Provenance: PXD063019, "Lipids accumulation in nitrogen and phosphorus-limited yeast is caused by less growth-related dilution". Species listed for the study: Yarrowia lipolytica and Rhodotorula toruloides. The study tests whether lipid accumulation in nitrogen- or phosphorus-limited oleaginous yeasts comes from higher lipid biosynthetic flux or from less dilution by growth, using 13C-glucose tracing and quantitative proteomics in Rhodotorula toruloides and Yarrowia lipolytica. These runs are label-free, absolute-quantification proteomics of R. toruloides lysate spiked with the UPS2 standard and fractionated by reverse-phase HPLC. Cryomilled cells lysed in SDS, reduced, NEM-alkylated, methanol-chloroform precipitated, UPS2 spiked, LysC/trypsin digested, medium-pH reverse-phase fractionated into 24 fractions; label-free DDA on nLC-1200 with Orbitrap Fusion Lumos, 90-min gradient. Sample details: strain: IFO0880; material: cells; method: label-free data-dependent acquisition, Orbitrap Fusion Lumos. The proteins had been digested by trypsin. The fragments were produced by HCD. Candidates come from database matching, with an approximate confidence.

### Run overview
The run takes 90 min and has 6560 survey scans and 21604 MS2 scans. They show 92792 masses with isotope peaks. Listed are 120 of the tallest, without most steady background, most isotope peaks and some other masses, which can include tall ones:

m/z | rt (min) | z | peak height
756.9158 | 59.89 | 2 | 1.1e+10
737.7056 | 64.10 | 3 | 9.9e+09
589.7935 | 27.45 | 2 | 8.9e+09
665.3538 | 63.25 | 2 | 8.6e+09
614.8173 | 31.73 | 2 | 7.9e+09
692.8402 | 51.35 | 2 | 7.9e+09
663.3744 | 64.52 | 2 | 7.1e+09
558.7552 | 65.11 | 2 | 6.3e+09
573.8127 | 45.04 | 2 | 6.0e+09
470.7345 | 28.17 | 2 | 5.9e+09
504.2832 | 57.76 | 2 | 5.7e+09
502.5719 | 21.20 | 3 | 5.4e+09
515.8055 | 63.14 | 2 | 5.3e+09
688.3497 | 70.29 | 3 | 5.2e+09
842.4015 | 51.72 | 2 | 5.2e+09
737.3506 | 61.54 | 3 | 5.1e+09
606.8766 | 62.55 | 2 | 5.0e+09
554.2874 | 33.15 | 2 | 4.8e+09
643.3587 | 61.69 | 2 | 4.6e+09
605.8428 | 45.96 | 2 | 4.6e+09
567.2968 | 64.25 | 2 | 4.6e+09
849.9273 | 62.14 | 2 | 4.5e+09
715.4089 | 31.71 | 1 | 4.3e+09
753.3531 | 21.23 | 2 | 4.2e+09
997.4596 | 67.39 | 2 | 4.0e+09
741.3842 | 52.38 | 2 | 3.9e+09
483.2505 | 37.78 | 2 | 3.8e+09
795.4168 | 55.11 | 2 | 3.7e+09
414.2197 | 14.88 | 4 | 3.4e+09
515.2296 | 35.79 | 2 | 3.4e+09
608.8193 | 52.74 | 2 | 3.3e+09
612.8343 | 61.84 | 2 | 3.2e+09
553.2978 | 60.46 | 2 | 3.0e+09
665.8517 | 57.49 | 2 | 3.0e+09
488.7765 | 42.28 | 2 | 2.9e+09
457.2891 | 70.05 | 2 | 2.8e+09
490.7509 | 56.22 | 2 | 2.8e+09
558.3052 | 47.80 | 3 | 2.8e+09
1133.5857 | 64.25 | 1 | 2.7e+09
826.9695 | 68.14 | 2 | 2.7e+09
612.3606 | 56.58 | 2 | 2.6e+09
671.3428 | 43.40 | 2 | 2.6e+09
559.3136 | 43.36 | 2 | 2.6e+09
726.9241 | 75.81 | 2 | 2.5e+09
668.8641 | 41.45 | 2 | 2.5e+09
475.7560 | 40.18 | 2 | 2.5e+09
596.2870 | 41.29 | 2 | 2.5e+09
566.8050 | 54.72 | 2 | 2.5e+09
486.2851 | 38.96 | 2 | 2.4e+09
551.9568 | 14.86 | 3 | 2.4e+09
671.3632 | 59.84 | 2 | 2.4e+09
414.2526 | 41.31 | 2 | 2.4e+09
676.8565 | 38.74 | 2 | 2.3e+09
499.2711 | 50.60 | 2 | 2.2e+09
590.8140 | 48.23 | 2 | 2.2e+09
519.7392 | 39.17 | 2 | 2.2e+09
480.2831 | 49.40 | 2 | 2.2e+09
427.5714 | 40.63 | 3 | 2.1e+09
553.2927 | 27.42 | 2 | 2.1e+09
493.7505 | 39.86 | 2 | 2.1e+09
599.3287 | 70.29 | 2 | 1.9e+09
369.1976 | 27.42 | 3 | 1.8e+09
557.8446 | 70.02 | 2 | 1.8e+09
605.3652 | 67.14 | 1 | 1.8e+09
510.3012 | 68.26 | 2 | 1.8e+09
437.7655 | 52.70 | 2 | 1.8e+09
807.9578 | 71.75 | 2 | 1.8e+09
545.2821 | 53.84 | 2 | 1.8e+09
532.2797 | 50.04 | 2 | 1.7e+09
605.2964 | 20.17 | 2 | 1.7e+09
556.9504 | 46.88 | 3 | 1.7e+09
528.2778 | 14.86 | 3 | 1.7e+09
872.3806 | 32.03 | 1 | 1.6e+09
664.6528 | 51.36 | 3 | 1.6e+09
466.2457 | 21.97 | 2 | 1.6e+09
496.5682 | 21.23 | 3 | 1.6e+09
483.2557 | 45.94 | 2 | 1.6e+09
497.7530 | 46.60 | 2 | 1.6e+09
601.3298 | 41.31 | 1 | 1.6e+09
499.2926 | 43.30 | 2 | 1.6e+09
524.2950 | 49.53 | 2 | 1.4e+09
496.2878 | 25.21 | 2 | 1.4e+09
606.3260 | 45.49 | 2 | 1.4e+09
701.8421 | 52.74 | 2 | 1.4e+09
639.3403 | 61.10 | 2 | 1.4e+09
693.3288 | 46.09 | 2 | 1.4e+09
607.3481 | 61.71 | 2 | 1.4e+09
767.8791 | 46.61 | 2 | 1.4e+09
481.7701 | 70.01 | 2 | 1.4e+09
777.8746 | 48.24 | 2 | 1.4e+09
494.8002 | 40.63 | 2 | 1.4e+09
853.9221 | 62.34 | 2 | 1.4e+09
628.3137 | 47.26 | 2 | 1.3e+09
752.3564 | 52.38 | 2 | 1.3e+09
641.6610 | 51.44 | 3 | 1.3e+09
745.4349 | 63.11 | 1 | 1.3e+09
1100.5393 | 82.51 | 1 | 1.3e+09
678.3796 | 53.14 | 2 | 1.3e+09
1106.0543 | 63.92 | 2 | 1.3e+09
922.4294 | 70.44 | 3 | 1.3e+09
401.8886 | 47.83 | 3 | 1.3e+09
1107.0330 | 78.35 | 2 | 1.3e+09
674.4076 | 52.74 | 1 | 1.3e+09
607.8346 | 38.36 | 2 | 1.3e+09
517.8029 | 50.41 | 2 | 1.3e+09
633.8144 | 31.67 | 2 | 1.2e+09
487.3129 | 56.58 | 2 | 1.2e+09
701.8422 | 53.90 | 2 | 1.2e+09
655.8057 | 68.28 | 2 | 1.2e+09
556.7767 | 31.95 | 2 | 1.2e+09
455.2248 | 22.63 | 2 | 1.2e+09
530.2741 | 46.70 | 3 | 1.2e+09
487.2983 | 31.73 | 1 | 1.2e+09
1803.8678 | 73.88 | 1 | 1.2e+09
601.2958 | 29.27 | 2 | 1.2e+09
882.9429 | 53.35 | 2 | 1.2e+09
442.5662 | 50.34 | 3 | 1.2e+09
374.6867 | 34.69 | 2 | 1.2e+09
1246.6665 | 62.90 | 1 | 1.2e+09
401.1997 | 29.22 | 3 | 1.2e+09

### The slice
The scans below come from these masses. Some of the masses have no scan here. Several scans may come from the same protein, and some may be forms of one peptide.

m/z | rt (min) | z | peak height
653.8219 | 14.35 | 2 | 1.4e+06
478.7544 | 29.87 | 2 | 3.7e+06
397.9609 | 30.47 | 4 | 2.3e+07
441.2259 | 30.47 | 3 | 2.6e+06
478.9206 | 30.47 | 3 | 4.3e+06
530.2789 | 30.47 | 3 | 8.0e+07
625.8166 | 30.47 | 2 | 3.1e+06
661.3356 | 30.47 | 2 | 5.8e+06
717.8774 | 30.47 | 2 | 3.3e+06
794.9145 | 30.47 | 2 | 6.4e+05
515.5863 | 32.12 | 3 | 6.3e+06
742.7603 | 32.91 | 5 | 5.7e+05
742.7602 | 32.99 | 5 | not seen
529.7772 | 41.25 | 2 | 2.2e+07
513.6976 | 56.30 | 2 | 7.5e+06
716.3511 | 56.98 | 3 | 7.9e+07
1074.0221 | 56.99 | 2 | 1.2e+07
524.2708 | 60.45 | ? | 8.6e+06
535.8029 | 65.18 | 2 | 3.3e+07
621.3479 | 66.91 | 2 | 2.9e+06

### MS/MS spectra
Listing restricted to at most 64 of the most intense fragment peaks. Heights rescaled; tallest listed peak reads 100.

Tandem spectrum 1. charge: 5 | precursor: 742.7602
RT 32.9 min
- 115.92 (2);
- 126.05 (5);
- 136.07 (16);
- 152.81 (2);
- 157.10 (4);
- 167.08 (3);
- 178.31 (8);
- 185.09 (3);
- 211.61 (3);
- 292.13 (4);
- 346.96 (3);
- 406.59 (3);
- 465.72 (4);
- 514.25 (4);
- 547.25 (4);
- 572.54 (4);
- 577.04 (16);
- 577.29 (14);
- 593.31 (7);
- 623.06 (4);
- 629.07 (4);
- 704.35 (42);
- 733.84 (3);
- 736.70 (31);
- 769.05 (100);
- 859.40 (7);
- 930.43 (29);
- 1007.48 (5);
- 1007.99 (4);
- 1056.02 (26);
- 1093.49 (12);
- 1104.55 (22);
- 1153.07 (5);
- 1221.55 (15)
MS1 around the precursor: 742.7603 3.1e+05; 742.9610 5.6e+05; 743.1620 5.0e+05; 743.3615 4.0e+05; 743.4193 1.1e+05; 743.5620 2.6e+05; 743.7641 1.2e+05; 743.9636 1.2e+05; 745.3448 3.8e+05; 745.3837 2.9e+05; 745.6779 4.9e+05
Matched peaks:
- y5, 593.31
- y20^2, 1056.02
- y20^3, 704.35
- y21^2, 1104.55
- y21^3, 736.70
- y22^2, 1153.07
- y22^3, 769.05
- b9, 930.43
- b9^2, 465.72
- b10, 1093.49
- b10^2, 547.25
- b11, 1221.55
- internal PS-CO, 157.10
- internal PS-H2O, 167.08
- internal PS, 185.09
- internal YQ, 292.13
- Imm-Y, 136.07
Candidate peptides:
- SYLAHSAEAYQPSPPPPSSSPRPTSSHQATPSPHR, 90%

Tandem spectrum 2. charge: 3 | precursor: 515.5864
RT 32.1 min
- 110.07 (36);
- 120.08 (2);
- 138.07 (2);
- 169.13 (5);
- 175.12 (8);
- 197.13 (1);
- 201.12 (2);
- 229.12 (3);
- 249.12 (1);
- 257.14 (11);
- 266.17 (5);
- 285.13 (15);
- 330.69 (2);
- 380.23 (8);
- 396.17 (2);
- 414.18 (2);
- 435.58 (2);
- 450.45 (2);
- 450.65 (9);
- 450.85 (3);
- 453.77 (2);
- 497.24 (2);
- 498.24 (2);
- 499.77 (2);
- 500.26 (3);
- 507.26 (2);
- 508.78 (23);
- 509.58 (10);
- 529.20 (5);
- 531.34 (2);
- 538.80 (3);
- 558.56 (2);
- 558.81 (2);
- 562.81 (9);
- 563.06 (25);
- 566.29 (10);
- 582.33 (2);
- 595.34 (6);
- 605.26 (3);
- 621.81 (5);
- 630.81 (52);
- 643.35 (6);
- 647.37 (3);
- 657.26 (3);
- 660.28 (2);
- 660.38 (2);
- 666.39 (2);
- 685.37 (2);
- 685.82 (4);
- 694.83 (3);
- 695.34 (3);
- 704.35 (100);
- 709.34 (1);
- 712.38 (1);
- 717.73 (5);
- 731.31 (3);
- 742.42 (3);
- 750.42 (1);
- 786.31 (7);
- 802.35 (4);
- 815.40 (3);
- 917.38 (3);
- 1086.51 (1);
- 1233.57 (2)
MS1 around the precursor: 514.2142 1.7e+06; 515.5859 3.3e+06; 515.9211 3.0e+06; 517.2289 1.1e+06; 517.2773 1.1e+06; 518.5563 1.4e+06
Matched peaks:
- y1, 175.12
- y4, 531.34
- y4^2, 266.17
- y5, 660.38
- y5^2, 330.69
- y6^2, 380.23
- y8^2, 508.78
- y9^2, 566.29
- y10^2, 630.81
- y11^2, 704.35
- b2, 285.13
- b3, 414.18
- b4, 529.20
- b5, 657.26
- b6, 786.31
- b11^2, 685.82
- y5-NH3, 643.35
- y6-NH3, 742.42
- y8-H2O^2, 499.77
- y8-NH3^2, 500.26
- y10-H2O^2, 621.81
- y11-H2O^2, 695.34
- b3-H2O, 396.17
- a2, 257.14
- precursor-H2O^3, 509.58
- internal SL, 201.12
- internal EV, 229.12
- Imm-H, 110.07
- Imm-F, 120.08
Candidate peptides:
- HFEDQEVESLRR, 99%

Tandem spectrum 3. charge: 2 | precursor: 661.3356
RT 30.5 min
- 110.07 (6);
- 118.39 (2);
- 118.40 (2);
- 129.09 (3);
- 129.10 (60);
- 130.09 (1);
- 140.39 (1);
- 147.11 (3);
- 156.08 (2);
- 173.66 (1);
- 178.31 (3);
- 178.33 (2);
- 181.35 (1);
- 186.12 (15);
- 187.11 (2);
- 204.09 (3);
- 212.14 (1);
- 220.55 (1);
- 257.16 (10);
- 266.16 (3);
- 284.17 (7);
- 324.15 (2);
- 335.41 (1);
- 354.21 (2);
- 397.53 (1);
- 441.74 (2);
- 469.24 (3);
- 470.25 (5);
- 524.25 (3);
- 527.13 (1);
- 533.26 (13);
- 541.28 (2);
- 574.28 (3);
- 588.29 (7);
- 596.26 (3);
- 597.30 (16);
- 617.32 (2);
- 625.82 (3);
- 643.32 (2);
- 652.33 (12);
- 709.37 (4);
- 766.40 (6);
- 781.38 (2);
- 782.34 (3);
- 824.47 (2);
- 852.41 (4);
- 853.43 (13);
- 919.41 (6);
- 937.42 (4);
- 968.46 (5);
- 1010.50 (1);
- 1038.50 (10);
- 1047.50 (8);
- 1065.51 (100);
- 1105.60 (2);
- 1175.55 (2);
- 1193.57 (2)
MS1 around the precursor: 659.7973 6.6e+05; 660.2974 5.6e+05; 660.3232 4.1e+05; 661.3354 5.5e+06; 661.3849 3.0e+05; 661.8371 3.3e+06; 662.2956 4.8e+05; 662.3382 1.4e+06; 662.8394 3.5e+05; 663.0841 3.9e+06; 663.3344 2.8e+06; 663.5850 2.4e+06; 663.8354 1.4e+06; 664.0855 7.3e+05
Matched peaks:
- y1, 147.11
- y2, 284.17
- y3, 470.25
- y4, 541.28
- y6, 709.37
- y7, 766.40
- y8, 853.43
- y9, 968.46
- y10, 1065.51
- y10^2, 533.26
- y11^2, 597.30
- y12^2, 625.82
- b3, 257.16
- b4, 354.21
- b5, 469.24
- b9, 781.38
- b10, 852.41
- b11, 1038.50
- b12, 1175.55
- b12^2, 588.29
- y1-H2O, 129.10
- y1-NH3, 130.09
- y2-H2O, 266.16
- y4-NH3, 524.25
- y10-H2O, 1047.50
- b7-NH3, 596.26
- a11, 1010.50
- precursor-H2O^2, 652.33
- internal GK, 186.12
- internal WH, 324.15
- Imm-H, 110.07
Candidate peptides:
- AGKPDSGPAAWHK, 99%

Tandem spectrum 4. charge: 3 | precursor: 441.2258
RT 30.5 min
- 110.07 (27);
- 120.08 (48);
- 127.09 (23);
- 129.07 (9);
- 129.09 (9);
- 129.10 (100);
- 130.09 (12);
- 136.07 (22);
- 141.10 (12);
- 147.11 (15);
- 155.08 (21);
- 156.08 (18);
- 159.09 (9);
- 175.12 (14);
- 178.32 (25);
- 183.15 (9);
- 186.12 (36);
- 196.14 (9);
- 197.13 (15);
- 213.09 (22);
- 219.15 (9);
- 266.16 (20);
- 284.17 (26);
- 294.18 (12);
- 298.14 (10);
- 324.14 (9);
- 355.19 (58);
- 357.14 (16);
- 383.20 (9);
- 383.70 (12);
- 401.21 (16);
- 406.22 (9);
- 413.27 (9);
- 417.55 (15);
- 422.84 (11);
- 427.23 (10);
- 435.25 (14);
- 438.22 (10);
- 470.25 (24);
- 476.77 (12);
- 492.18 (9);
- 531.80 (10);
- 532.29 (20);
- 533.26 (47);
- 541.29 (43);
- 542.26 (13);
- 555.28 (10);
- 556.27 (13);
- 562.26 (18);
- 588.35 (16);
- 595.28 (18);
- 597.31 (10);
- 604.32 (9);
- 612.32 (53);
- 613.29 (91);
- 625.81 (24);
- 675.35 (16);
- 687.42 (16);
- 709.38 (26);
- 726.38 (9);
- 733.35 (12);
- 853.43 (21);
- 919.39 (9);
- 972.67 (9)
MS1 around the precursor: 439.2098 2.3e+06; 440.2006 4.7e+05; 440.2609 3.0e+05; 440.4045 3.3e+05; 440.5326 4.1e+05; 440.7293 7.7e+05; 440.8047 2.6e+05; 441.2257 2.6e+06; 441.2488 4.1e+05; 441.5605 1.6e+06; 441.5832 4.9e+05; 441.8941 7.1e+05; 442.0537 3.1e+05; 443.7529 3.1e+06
The same neutral mass as scan 3, in a different charge state and at about the same time. Shared peaks include that scan's y2, y3, y4, y6, y8, y10^2, y11^2 and y12^2.
Matched peaks:
- y1, 147.11
- y2, 284.17
- y3, 470.25
- y4, 541.29
- y5, 612.32
- y6, 709.38
- y6^2, 355.19
- y7^2, 383.70
- y8, 853.43
- y8^2, 427.23
- y10^2, 533.26
- y11^2, 597.31
- y12^2, 625.81
- b2, 129.07
- b6, 556.27
- b7, 613.29
- y1-H2O, 129.10
- y1-NH3, 130.09
- y2-H2O, 266.16
- b3-H2O^2, 120.08
- b7-H2O, 595.28
- b7-H2O^2, 298.14
- internal GP-CO, 127.09
- internal GP, 155.08
- internal GK, 186.12
- internal PD, 213.09
- internal WH, 324.14
- internal PDSG, 357.14
- Imm-H, 110.07
- Imm-W, 159.09
Candidate peptides:
- AGKPDSGPAAWHK, 99%

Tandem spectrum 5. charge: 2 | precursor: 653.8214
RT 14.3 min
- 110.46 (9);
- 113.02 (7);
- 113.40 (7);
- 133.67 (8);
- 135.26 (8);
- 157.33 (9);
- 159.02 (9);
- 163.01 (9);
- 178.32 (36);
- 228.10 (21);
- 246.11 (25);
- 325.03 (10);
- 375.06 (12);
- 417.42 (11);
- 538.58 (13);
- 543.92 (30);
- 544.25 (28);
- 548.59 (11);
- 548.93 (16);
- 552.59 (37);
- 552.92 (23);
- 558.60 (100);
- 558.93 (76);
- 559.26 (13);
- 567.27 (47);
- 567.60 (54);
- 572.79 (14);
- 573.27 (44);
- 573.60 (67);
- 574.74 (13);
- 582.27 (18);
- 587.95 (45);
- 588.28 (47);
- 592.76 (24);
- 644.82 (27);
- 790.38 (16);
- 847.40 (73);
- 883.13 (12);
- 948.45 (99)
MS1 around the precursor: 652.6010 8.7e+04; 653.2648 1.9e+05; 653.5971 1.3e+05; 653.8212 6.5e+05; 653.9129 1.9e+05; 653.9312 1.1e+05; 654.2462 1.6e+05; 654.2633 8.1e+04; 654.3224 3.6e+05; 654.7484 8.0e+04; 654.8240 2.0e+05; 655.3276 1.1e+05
Matched peaks:
- y8, 790.38
- y9, 847.40
- y10, 948.45
- b3, 246.11
- y12-H2O^2, 572.79
- b3-H2O, 228.10
- precursor-H2O^2, 644.82
Candidate peptides:
- SGTITGGTSQQGGR, 90%

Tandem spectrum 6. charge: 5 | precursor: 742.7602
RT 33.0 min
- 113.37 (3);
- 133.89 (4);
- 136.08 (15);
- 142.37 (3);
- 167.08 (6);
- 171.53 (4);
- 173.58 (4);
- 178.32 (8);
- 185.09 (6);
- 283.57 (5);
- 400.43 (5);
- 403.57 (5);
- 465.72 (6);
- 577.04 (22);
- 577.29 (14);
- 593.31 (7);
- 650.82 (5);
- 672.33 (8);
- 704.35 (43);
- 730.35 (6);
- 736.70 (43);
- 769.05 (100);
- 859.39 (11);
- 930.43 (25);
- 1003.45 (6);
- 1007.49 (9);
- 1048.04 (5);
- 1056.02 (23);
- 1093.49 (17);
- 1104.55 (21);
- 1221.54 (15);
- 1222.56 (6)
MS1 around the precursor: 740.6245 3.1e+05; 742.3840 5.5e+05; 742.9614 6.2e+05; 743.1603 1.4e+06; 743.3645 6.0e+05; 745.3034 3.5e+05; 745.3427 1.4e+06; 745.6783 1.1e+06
Same precursor as scan 1 and at about the same time. Recurring here: that scan's b10, b11, y5, y20^2, y20^3, y21^2, y21^3 and y22^3.
Matched peaks:
- y5, 593.31
- y19^2, 1007.49
- y20^2, 1056.02
- y20^3, 704.35
- y21^2, 1104.55
- y21^3, 736.70
- y22^3, 769.05
- b7, 730.35
- b8, 859.39
- b9, 930.43
- b9^2, 465.72
- b10, 1093.49
- b11, 1221.54
- internal PS-H2O, 167.08
- internal PS, 185.09
- Imm-Y, 136.08
Candidate peptides:
- SYLAHSAEAYQPSPPPPSSSPRPTSSHQATPSPHR, 90%

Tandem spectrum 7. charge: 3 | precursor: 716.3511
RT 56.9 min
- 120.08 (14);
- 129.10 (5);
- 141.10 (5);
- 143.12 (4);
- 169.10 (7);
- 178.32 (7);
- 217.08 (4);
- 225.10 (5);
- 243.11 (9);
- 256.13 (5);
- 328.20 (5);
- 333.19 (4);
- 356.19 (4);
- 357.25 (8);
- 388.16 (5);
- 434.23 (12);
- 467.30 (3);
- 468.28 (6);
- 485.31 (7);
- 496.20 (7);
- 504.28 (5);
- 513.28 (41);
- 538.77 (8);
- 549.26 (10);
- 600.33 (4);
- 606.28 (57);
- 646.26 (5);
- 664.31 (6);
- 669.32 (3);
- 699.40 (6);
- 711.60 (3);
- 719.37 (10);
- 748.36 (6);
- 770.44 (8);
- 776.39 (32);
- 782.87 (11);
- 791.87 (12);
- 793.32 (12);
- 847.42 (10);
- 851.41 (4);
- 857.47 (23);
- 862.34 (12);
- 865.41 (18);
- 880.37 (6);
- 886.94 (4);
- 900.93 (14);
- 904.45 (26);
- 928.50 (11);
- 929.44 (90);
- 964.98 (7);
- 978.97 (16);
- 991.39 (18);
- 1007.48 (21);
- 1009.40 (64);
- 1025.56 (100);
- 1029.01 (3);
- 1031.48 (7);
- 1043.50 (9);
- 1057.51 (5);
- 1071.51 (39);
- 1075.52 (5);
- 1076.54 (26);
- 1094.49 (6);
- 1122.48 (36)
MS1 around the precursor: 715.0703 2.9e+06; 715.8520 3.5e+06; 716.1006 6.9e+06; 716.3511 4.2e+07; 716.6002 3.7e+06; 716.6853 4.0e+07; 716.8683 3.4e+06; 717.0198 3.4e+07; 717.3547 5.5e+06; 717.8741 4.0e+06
Matched peaks:
- y3, 357.25
- y4, 485.31
- y5, 600.33
- y6, 699.40
- y7, 770.44
- y8, 857.47
- y9, 928.50
- y10, 1025.56
- y10^2, 513.28
- b2, 225.10
- b3, 388.16
- b7, 646.26
- b8, 793.32
- b10, 1009.40
- b11, 1122.48
- y1-H2O, 129.10
- y4-H2O, 467.30
- y4-NH3, 468.28
- y10-H2O^2, 504.28
- b9-H2O, 862.34
- b10-H2O, 991.39
- b10-H2O^2, 496.20
- a11, 1094.49
- internal PA-CO, 141.10
- internal PA, 169.10
- internal SE, 217.08
- internal PAS, 256.13
- Imm-F, 120.08
Candidate peptides:
- SHYGGSGFSEIPASAVDQPLK, 99%
Apparently also in the isolation window: LIADRDDRDEQPASFAGVGAGLGDTASR (4+, m/z 715.85): y3 333.19, y4 434.23, y5 549.26, y6 606.28, y7 719.37, y8 776.39, y9 847.42, y10 904.45

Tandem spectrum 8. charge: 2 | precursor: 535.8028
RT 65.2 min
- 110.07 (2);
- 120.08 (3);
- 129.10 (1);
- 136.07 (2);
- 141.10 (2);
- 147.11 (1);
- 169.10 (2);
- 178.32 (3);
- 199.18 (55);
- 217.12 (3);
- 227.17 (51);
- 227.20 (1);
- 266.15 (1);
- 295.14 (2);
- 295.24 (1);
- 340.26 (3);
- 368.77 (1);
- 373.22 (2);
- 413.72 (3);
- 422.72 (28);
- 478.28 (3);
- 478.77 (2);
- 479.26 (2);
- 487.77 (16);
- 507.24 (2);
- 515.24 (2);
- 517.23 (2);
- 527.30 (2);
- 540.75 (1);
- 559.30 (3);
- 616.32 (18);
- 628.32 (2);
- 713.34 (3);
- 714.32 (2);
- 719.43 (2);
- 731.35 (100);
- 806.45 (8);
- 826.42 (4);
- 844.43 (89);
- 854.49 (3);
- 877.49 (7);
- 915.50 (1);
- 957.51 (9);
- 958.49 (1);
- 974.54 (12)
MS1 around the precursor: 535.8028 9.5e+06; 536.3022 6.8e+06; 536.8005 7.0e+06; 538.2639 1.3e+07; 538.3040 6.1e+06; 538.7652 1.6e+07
Matched peaks:
- y2, 217.12
- y3, 373.22
- y4, 559.30
- y5, 616.32
- y6, 731.35
- y7, 844.43
- y7^2, 422.72
- y8, 957.51
- y8^2, 479.26
- b2, 227.17
- b3, 340.26
- b7, 854.49
- y6-H2O, 713.34
- y6-NH3, 714.32
- y7-H2O, 826.42
- y7-H2O^2, 413.72
- a2, 199.18
- internal N(+0.98)GWR, 515.24
Candidate peptides:
- LLIN(+0.98)GWRPT, 99%

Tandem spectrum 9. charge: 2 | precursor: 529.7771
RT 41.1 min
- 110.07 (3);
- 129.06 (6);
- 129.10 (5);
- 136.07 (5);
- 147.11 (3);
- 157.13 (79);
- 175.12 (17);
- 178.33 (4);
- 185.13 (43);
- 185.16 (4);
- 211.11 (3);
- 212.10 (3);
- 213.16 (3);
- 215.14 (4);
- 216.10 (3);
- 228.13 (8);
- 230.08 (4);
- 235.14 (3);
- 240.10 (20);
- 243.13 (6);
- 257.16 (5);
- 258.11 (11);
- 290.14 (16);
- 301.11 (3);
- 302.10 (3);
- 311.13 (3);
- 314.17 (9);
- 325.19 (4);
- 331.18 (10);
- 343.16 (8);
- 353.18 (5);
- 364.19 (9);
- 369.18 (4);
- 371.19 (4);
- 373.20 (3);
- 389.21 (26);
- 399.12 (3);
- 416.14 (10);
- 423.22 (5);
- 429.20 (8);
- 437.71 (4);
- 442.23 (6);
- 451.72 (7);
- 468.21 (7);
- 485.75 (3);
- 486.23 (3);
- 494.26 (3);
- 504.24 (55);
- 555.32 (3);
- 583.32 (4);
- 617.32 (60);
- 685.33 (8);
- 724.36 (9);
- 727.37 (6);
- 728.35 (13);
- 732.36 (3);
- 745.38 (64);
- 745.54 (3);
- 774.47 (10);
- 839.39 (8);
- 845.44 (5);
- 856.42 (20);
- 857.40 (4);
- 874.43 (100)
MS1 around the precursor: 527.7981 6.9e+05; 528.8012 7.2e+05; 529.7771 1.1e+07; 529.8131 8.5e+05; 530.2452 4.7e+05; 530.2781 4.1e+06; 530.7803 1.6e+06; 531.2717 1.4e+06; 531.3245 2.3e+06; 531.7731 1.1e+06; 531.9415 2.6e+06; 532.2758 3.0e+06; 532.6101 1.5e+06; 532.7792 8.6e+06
Matched peaks:
- y1, 175.12
- y2, 290.14
- y3, 389.21
- y4, 504.24
- y5, 617.32
- y6, 745.38
- y6^2, 373.20
- y7, 874.43
- y7^2, 437.71
- y8^2, 494.26
- b2, 185.13
- b3, 314.17
- b4, 442.23
- b5, 555.32
- y4-H2O, 486.23
- y6-H2O, 727.37
- y6-NH3, 728.35
- y6-H2O^2, 364.19
- y7-H2O, 856.42
- y7-NH3, 857.40
- y7-NH3^2, 429.20
- y8-NH3^2, 485.75
- a2, 157.13
- internal LE-CO, 215.14
- internal EQ-H2O, 240.10
- internal LE, 243.13
- internal EQ, 258.11
- internal LEQ-H2O, 353.18
- internal LEQ, 371.19
Candidate peptides:
- ALEQLDVDR, 99%

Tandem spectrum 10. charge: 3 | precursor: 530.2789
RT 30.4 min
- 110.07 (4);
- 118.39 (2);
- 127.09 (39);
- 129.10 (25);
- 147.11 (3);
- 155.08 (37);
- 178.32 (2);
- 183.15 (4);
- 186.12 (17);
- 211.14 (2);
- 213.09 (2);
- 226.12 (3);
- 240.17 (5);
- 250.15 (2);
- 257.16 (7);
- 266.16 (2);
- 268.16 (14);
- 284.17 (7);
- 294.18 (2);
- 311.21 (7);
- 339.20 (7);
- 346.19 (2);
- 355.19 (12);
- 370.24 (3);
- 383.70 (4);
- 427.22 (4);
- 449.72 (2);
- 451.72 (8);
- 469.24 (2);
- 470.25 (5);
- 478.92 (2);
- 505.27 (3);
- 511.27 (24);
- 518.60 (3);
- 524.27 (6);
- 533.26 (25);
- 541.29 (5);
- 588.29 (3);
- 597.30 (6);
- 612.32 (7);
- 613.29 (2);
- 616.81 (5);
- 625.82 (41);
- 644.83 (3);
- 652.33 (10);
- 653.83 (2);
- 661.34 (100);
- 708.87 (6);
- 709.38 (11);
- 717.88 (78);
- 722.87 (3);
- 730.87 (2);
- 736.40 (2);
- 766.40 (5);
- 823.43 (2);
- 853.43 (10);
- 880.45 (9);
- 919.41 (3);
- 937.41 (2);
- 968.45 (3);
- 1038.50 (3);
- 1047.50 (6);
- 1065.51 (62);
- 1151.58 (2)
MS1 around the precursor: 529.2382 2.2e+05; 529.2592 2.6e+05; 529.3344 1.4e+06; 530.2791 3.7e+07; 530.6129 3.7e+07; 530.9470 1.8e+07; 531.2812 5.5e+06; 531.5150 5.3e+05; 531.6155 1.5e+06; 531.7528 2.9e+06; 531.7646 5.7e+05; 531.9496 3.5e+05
Relative to scan 3, the neutral mass is about 267.16 Da heavier. The two peak together, so the shorter may have broken off the longer in the ion source. Recurring here: that scan's y6, y7, y8, y9, y10, y10^2, y11^2 and y12^2. Moved by the same mass: scan 3's b5 to 736.40 (b8 here).
Matched peaks:
- y1, 147.11
- y2, 284.17
- y3, 470.25
- y4, 541.29
- y5, 612.32
- y6, 709.38
- y6^2, 355.19
- y7, 766.40
- y7^2, 383.70
- y8, 853.43
- y8^2, 427.22
- y9, 968.45
- y10, 1065.51
- y10^2, 533.26
- y11^2, 597.30
- y12^2, 625.82
- y13^2, 661.34
- y14^2, 717.88
- y14^3, 478.92
- y15^3, 511.27
- b2, 155.08
- b3, 268.16
- b4, 339.20
- b8, 736.40
- b9, 823.43
- b10, 880.45
- y1-H2O, 129.10
- y2-H2O, 266.16
- y10-H2O, 1047.50
- y12-H2O^2, 616.81
- y13-H2O^2, 652.33
- y14-H2O^2, 708.87
- b3-H2O, 250.15
- b14-NH3^2, 644.83
- a2, 127.09
- a3, 240.17
- a4, 311.21
- internal PL-CO, 183.15
- internal GK, 186.12
- internal PL, 211.14
- internal PD, 213.09
- internal GPA, 226.12
- internal AGK, 257.16
- internal LAGK, 370.24
- Imm-H, 110.07
Candidate peptides:
- GPLAGKPDSGPAAWHK, 99%

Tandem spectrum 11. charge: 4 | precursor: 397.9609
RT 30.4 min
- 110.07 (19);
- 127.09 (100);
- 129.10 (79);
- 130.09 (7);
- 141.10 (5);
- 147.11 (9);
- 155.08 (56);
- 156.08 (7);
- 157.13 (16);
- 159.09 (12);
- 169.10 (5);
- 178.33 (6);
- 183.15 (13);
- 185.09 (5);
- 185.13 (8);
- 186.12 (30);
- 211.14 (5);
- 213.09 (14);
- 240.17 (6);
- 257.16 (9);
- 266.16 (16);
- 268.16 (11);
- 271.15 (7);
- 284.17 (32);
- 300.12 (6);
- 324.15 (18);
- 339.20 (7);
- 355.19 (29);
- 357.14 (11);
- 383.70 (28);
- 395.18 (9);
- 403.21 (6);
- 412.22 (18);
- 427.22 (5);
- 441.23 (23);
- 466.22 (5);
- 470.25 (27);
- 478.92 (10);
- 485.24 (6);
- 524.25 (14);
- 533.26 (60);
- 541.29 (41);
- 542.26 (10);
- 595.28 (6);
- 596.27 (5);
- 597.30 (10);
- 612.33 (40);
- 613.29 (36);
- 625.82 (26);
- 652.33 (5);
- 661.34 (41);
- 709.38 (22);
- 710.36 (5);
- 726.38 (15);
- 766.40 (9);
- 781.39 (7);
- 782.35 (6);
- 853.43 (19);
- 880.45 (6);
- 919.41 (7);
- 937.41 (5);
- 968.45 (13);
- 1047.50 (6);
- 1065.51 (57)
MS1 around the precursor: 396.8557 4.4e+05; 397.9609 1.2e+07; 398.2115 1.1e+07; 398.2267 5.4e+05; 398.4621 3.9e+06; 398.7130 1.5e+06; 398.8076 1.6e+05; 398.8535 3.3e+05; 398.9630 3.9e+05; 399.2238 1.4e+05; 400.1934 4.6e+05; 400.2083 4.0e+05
The same neutral mass as scan 10, in a different charge state and at about the same time. Recurring here: that scan's y8^2, y9, y10, y10^2, y11^2, y12^2, y13^2 and y14^3.
Matched peaks:
- y1, 147.11
- y2, 284.17
- y3, 470.25
- y4, 541.29
- y4^2, 271.15
- y5, 612.33
- y6, 709.38
- y6^2, 355.19
- y7, 766.40
- y7^2, 383.70
- y8, 853.43
- y8^2, 427.22
- y9, 968.45
- y10, 1065.51
- y10^2, 533.26
- y11^2, 597.30
- y12^2, 625.82
- y13^2, 661.34
- y13^3, 441.23
- y14^3, 478.92
- b2, 155.08
- b3, 268.16
- b4, 339.20
- b9^2, 412.22
- b10, 880.45
- y1-H2O, 129.10
- y1-NH3, 130.09
- y2-H2O, 266.16
- y10-H2O, 1047.50
- y13-H2O^2, 652.33
- b9-H2O^2, 403.21
- a2, 127.09
- a3, 240.17
- internal PA-CO, 141.10
- internal LA-CO, 157.13
- internal PA, 169.10
- internal PL-CO, 183.15
- internal PD-CO, 185.09
- internal LA, 185.13
- internal GK, 186.12
- internal PL, 211.14
- internal PD, 213.09
- internal AGK, 257.16
- internal PDS, 300.12
- internal WH, 324.15
- internal PDSG, 357.14
- internal AWH, 395.18
- internal AAWH, 466.22
- Imm-H, 110.07
- Imm-W, 159.09
Candidate peptides:
- GPLAGKPDSGPAAWHK, 99%

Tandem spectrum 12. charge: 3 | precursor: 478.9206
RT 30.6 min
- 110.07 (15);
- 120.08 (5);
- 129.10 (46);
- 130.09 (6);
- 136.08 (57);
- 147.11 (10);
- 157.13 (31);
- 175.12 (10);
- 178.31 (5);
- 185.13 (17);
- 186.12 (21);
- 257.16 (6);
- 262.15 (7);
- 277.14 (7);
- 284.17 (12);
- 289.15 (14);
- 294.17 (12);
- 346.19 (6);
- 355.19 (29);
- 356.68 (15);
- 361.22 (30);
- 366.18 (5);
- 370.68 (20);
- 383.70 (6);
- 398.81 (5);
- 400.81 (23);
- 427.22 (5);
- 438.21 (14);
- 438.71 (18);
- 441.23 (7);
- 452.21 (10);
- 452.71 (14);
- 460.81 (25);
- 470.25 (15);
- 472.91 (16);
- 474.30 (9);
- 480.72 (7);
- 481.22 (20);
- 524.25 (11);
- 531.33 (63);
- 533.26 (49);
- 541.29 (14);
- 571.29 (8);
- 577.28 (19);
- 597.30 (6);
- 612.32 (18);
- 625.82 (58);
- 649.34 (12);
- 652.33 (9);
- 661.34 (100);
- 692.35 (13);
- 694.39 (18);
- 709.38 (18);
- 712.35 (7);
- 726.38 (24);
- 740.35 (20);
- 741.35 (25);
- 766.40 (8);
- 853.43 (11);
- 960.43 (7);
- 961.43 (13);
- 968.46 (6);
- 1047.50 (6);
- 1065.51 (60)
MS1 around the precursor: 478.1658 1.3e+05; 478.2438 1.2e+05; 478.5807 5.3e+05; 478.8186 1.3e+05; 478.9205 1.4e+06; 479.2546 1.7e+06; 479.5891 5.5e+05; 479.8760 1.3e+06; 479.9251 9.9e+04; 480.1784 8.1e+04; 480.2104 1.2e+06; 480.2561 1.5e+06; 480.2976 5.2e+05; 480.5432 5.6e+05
Against scan 3, the neutral mass is about 113.08 Da heavier. The two peak together, so the shorter may have broken off the longer in the ion source. The peaks in common include scan 3's y6, y7, y8, y9, y10, y10^2, y11^2 and y12^2.
Matched peaks:
- y1, 147.11
- y2, 284.17
- y3, 470.25
- y4, 541.29
- y5, 612.32
- y6, 709.38
- y6^2, 355.19
- y7, 766.40
- y7^2, 383.70
- y8, 853.43
- y8^2, 427.22
- y9, 968.46
- y10, 1065.51
- y10^2, 533.26
- y11^2, 597.30
- y12^2, 625.82
- y13^2, 661.34
- y13^3, 441.23
- b2, 185.13
- b8, 726.38
- y1-H2O, 129.10
- y1-NH3, 130.09
- y4-NH3, 524.25
- y6-NH3, 692.35
- y10-H2O, 1047.50
- b7-NH3, 652.33
- a2, 157.13
- precursor-H2O^3, 472.91
- internal GK, 186.12
- internal AGK, 257.16
- Imm-H, 110.07
Candidate peptides:
- LAGKPDSGPAAWHK, 99%

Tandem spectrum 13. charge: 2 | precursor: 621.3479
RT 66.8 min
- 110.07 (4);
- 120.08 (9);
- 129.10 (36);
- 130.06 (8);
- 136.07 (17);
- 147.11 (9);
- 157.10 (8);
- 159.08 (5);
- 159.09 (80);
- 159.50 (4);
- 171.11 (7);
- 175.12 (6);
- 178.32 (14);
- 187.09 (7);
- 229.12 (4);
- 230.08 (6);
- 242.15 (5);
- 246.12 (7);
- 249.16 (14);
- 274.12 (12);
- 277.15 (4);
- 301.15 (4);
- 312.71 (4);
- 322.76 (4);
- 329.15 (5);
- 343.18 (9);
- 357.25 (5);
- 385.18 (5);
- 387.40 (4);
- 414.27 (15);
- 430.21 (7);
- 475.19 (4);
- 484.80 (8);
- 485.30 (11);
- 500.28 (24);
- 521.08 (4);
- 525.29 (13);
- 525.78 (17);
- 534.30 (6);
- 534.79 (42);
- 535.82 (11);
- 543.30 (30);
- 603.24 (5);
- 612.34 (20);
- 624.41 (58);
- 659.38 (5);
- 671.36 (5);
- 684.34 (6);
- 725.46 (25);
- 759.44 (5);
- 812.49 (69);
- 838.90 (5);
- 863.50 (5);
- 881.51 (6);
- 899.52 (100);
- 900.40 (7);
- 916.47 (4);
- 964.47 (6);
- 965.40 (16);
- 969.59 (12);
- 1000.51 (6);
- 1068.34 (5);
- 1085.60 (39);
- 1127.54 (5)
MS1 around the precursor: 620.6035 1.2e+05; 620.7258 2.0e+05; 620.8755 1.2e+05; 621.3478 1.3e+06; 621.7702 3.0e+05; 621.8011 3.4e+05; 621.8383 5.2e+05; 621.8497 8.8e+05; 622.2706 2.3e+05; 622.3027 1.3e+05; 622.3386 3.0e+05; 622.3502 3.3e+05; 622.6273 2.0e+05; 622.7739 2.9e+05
Matched peaks:
- y1, 147.11
- y3, 357.25
- y4, 414.27
- y6, 624.41
- y6^2, 312.71
- y7, 725.46
- y8, 812.49
- y9, 899.52
- y10, 1085.60
- y10^2, 543.30
- b2, 157.10
- b3, 343.18
- b4, 430.21
- y9-H2O, 881.51
- y10-H2O^2, 534.30
- y10-NH3^2, 534.79
- a2, 129.10
- precursor-H2O^2, 612.34
- internal LG, 171.11
- internal WS-CO, 246.12
- internal WS, 274.12
- Imm-W, 159.09
Candidate peptides:
- GVWSSTPLGPLK, 65%
- GVWSSTPIGPLK, 30%
These differ only by I and L, which have the same mass.

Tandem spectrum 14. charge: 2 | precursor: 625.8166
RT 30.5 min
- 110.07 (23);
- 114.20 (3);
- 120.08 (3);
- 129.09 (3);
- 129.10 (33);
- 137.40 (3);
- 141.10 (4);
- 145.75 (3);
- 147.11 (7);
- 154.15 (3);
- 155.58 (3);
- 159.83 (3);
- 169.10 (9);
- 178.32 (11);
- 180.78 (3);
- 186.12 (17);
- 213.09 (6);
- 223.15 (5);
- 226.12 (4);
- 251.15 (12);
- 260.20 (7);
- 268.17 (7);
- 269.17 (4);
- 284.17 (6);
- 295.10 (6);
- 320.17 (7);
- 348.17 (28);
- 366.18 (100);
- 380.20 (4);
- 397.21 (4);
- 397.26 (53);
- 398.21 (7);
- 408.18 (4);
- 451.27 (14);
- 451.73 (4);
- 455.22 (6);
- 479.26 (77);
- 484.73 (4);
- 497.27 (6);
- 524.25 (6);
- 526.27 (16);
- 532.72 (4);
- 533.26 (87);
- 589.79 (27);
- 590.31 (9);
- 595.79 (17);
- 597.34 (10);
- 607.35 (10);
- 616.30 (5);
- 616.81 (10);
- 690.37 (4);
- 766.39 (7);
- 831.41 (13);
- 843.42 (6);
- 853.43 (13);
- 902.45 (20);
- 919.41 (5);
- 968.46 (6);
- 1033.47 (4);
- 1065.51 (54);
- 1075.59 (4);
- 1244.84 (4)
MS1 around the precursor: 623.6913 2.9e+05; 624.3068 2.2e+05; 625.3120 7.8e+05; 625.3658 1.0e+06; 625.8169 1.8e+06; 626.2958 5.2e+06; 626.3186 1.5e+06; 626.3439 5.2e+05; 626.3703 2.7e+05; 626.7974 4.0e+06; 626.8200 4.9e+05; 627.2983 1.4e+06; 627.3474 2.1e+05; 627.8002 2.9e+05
Against scan 4, this peptide measures about 71.04 Da lighter. The two peak together, so the shorter may have broken off the longer in the ion source. Shared peaks include that scan's y1, y2, y8 and y10^2.
Matched peaks:
- y1, 147.11
- y2, 284.17
- y7, 766.39
- y8, 853.43
- y9, 968.46
- y9^2, 484.73
- y10, 1065.51
- y10^2, 533.26
- b2, 186.12
- y1-H2O, 129.10
- b2-NH3, 169.10
- b6-H2O, 524.25
- precursor-H2O^2, 616.81
- internal GPA, 226.12
- Imm-H, 110.07
Candidate peptides:
- GKPDSGPAAWHK, 99%

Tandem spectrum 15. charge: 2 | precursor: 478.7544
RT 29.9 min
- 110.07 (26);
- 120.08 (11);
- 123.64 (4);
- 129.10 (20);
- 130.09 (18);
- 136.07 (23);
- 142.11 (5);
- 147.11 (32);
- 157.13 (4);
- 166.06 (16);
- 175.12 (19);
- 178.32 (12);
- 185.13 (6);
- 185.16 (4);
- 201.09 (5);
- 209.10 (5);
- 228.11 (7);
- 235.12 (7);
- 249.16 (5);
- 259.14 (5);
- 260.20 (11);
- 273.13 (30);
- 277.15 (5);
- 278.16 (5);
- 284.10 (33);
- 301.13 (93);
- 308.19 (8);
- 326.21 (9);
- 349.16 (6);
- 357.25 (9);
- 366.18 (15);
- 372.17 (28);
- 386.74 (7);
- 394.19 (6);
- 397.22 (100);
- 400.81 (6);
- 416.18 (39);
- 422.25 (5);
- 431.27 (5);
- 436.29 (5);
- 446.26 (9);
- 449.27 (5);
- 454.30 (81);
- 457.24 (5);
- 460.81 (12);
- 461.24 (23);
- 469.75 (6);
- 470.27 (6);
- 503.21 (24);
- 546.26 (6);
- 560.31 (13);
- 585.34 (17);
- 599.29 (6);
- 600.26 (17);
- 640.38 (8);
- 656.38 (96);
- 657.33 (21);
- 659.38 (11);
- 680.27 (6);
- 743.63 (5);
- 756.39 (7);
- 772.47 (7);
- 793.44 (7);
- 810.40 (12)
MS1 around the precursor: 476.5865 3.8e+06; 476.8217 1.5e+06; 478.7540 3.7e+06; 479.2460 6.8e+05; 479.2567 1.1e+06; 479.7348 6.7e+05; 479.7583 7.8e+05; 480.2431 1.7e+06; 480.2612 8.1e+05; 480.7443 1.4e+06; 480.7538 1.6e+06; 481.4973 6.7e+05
Matched peaks:
- y1, 147.11
- y2, 260.20
- y3, 357.25
- y4, 454.30
- y5, 585.34
- y6, 656.38
- y7, 793.44
- y7^2, 397.22
- b2, 301.13
- b3, 372.17
- b4, 503.21
- b5, 600.26
- b6^2, 349.16
- b7, 810.40
- y1-H2O, 129.10
- y1-NH3, 130.09
- y4-H2O, 436.29
- a2, 273.13
- precursor-H2O^2, 469.75
- internal HA, 209.10
- internal PPL, 308.19
- Imm-H, 110.07
- Imm-Y, 136.07
Candidate peptides:
- YHAMPPLK, 99%
Apparently also in the isolation window: LALVEAGRK (2+, m/z 478.80): b2 185.13, y4 431.27, y5 560.31, y6 659.38, y7 772.47

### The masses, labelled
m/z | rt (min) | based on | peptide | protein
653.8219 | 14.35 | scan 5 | SGTITGGTSQQGGR | Structural maintenance of chromosomes protein (A0A0K3CPF8)
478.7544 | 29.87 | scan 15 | YHAMPPLK | Structural maintenance of chromosomes protein (A0A0K3CPF8)
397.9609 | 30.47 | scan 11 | GPLAGKPDSGPAAWHK | BY PROTMAP: gi|342319412|gb|EGU11361.1| Glycosyltransferase family 69 protein [Rhodotorula glutinis ATCC 204091] (A0A0K3CIE2)
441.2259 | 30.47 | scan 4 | AGKPDSGPAAWHK | BY PROTMAP: gi|342319412|gb|EGU11361.1| Glycosyltransferase family 69 protein [Rhodotorula glutinis ATCC 204091] (A0A0K3CIE2)
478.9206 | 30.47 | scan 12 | LAGKPDSGPAAWHK | BY PROTMAP: gi|342319412|gb|EGU11361.1| Glycosyltransferase family 69 protein [Rhodotorula glutinis ATCC 204091] (A0A0K3CIE2)
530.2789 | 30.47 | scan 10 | GPLAGKPDSGPAAWHK | BY PROTMAP: gi|342319412|gb|EGU11361.1| Glycosyltransferase family 69 protein [Rhodotorula glutinis ATCC 204091] (A0A0K3CIE2)
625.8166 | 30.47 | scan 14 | GKPDSGPAAWHK | BY PROTMAP: gi|342319412|gb|EGU11361.1| Glycosyltransferase family 69 protein [Rhodotorula glutinis ATCC 204091] (A0A0K3CIE2)
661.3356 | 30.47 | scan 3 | AGKPDSGPAAWHK | BY PROTMAP: gi|342319412|gb|EGU11361.1| Glycosyltransferase family 69 protein [Rhodotorula glutinis ATCC 204091] (A0A0K3CIE2)
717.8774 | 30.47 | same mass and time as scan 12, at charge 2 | LAGKPDSGPAAWHK | BY PROTMAP: gi|342319412|gb|EGU11361.1| Glycosyltransferase family 69 protein [Rhodotorula glutinis ATCC 204091] (A0A0K3CIE2)
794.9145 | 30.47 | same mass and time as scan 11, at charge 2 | GPLAGKPDSGPAAWHK | BY PROTMAP: gi|342319412|gb|EGU11361.1| Glycosyltransferase family 69 protein [Rhodotorula glutinis ATCC 204091] (A0A0K3CIE2)
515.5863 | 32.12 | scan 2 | HFEDQEVESLRR | Structural maintenance of chromosomes protein (A0A0K3CPF8)
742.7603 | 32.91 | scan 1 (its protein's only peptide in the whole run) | SYLAHSAEAYQPSPPPPSSSPRPTSSHQATPSPHR | FGENESH: predicted gene_9.85 protein (A0A0K3CIW8) (rests on one peptide)
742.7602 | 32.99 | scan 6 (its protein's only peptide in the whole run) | SYLAHSAEAYQPSPPPPSSSPRPTSSHQATPSPHR | FGENESH: predicted gene_9.85 protein (A0A0K3CIW8) (rests on one peptide)
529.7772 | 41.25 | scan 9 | ALEQLDVDR | Structural maintenance of chromosomes protein (A0A0K3CPF8)
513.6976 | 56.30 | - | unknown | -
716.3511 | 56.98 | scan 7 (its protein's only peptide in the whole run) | SHYGGSGFSEIPASAVDQPLK | 18S rRNA aminocarboxypropyltransferase (A0A0K3CBP4) (rests on one peptide)
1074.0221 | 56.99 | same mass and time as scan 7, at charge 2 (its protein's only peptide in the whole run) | SHYGGSGFSEIPASAVDQPLK | 18S rRNA aminocarboxypropyltransferase (A0A0K3CBP4) (rests on one peptide)
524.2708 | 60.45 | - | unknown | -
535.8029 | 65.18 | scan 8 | LLIN(+0.98)GWRPT | BY PROTMAP: gi|342319412|gb|EGU11361.1| Glycosyltransferase family 69 protein [Rhodotorula glutinis ATCC 204091] (A0A0K3CIE2)
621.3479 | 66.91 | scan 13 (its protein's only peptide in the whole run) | GVWSSTPLGPLK (I or L uncertain) | Mediator of RNA polymerase II transcription subunit 14 (A0A0K3CG79) (rests on one peptide)

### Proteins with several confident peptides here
- Scans 2, 5, 9 and 15: 4 peptides of Structural maintenance of chromosomes protein (FGENESH: predicted gene_18.26, A0A0K3CPF8). These scans cover residues 689-714, 885-893 and 1152-1159 of its 1264 residues.
- Scans 3, 4, 8, 10, 11, 12 and 14: 5 peptides of BY PROTMAP: gi|342319412|gb|EGU11361.1| Glycosyltransferase family 69 protein [Rhodotorula glutinis ATCC 204091] (FGENESH: predicted gene_8.444, A0A0K3CIE2). These scans cover residues 1157-1172 and 1379-1387 of its 1387 residues.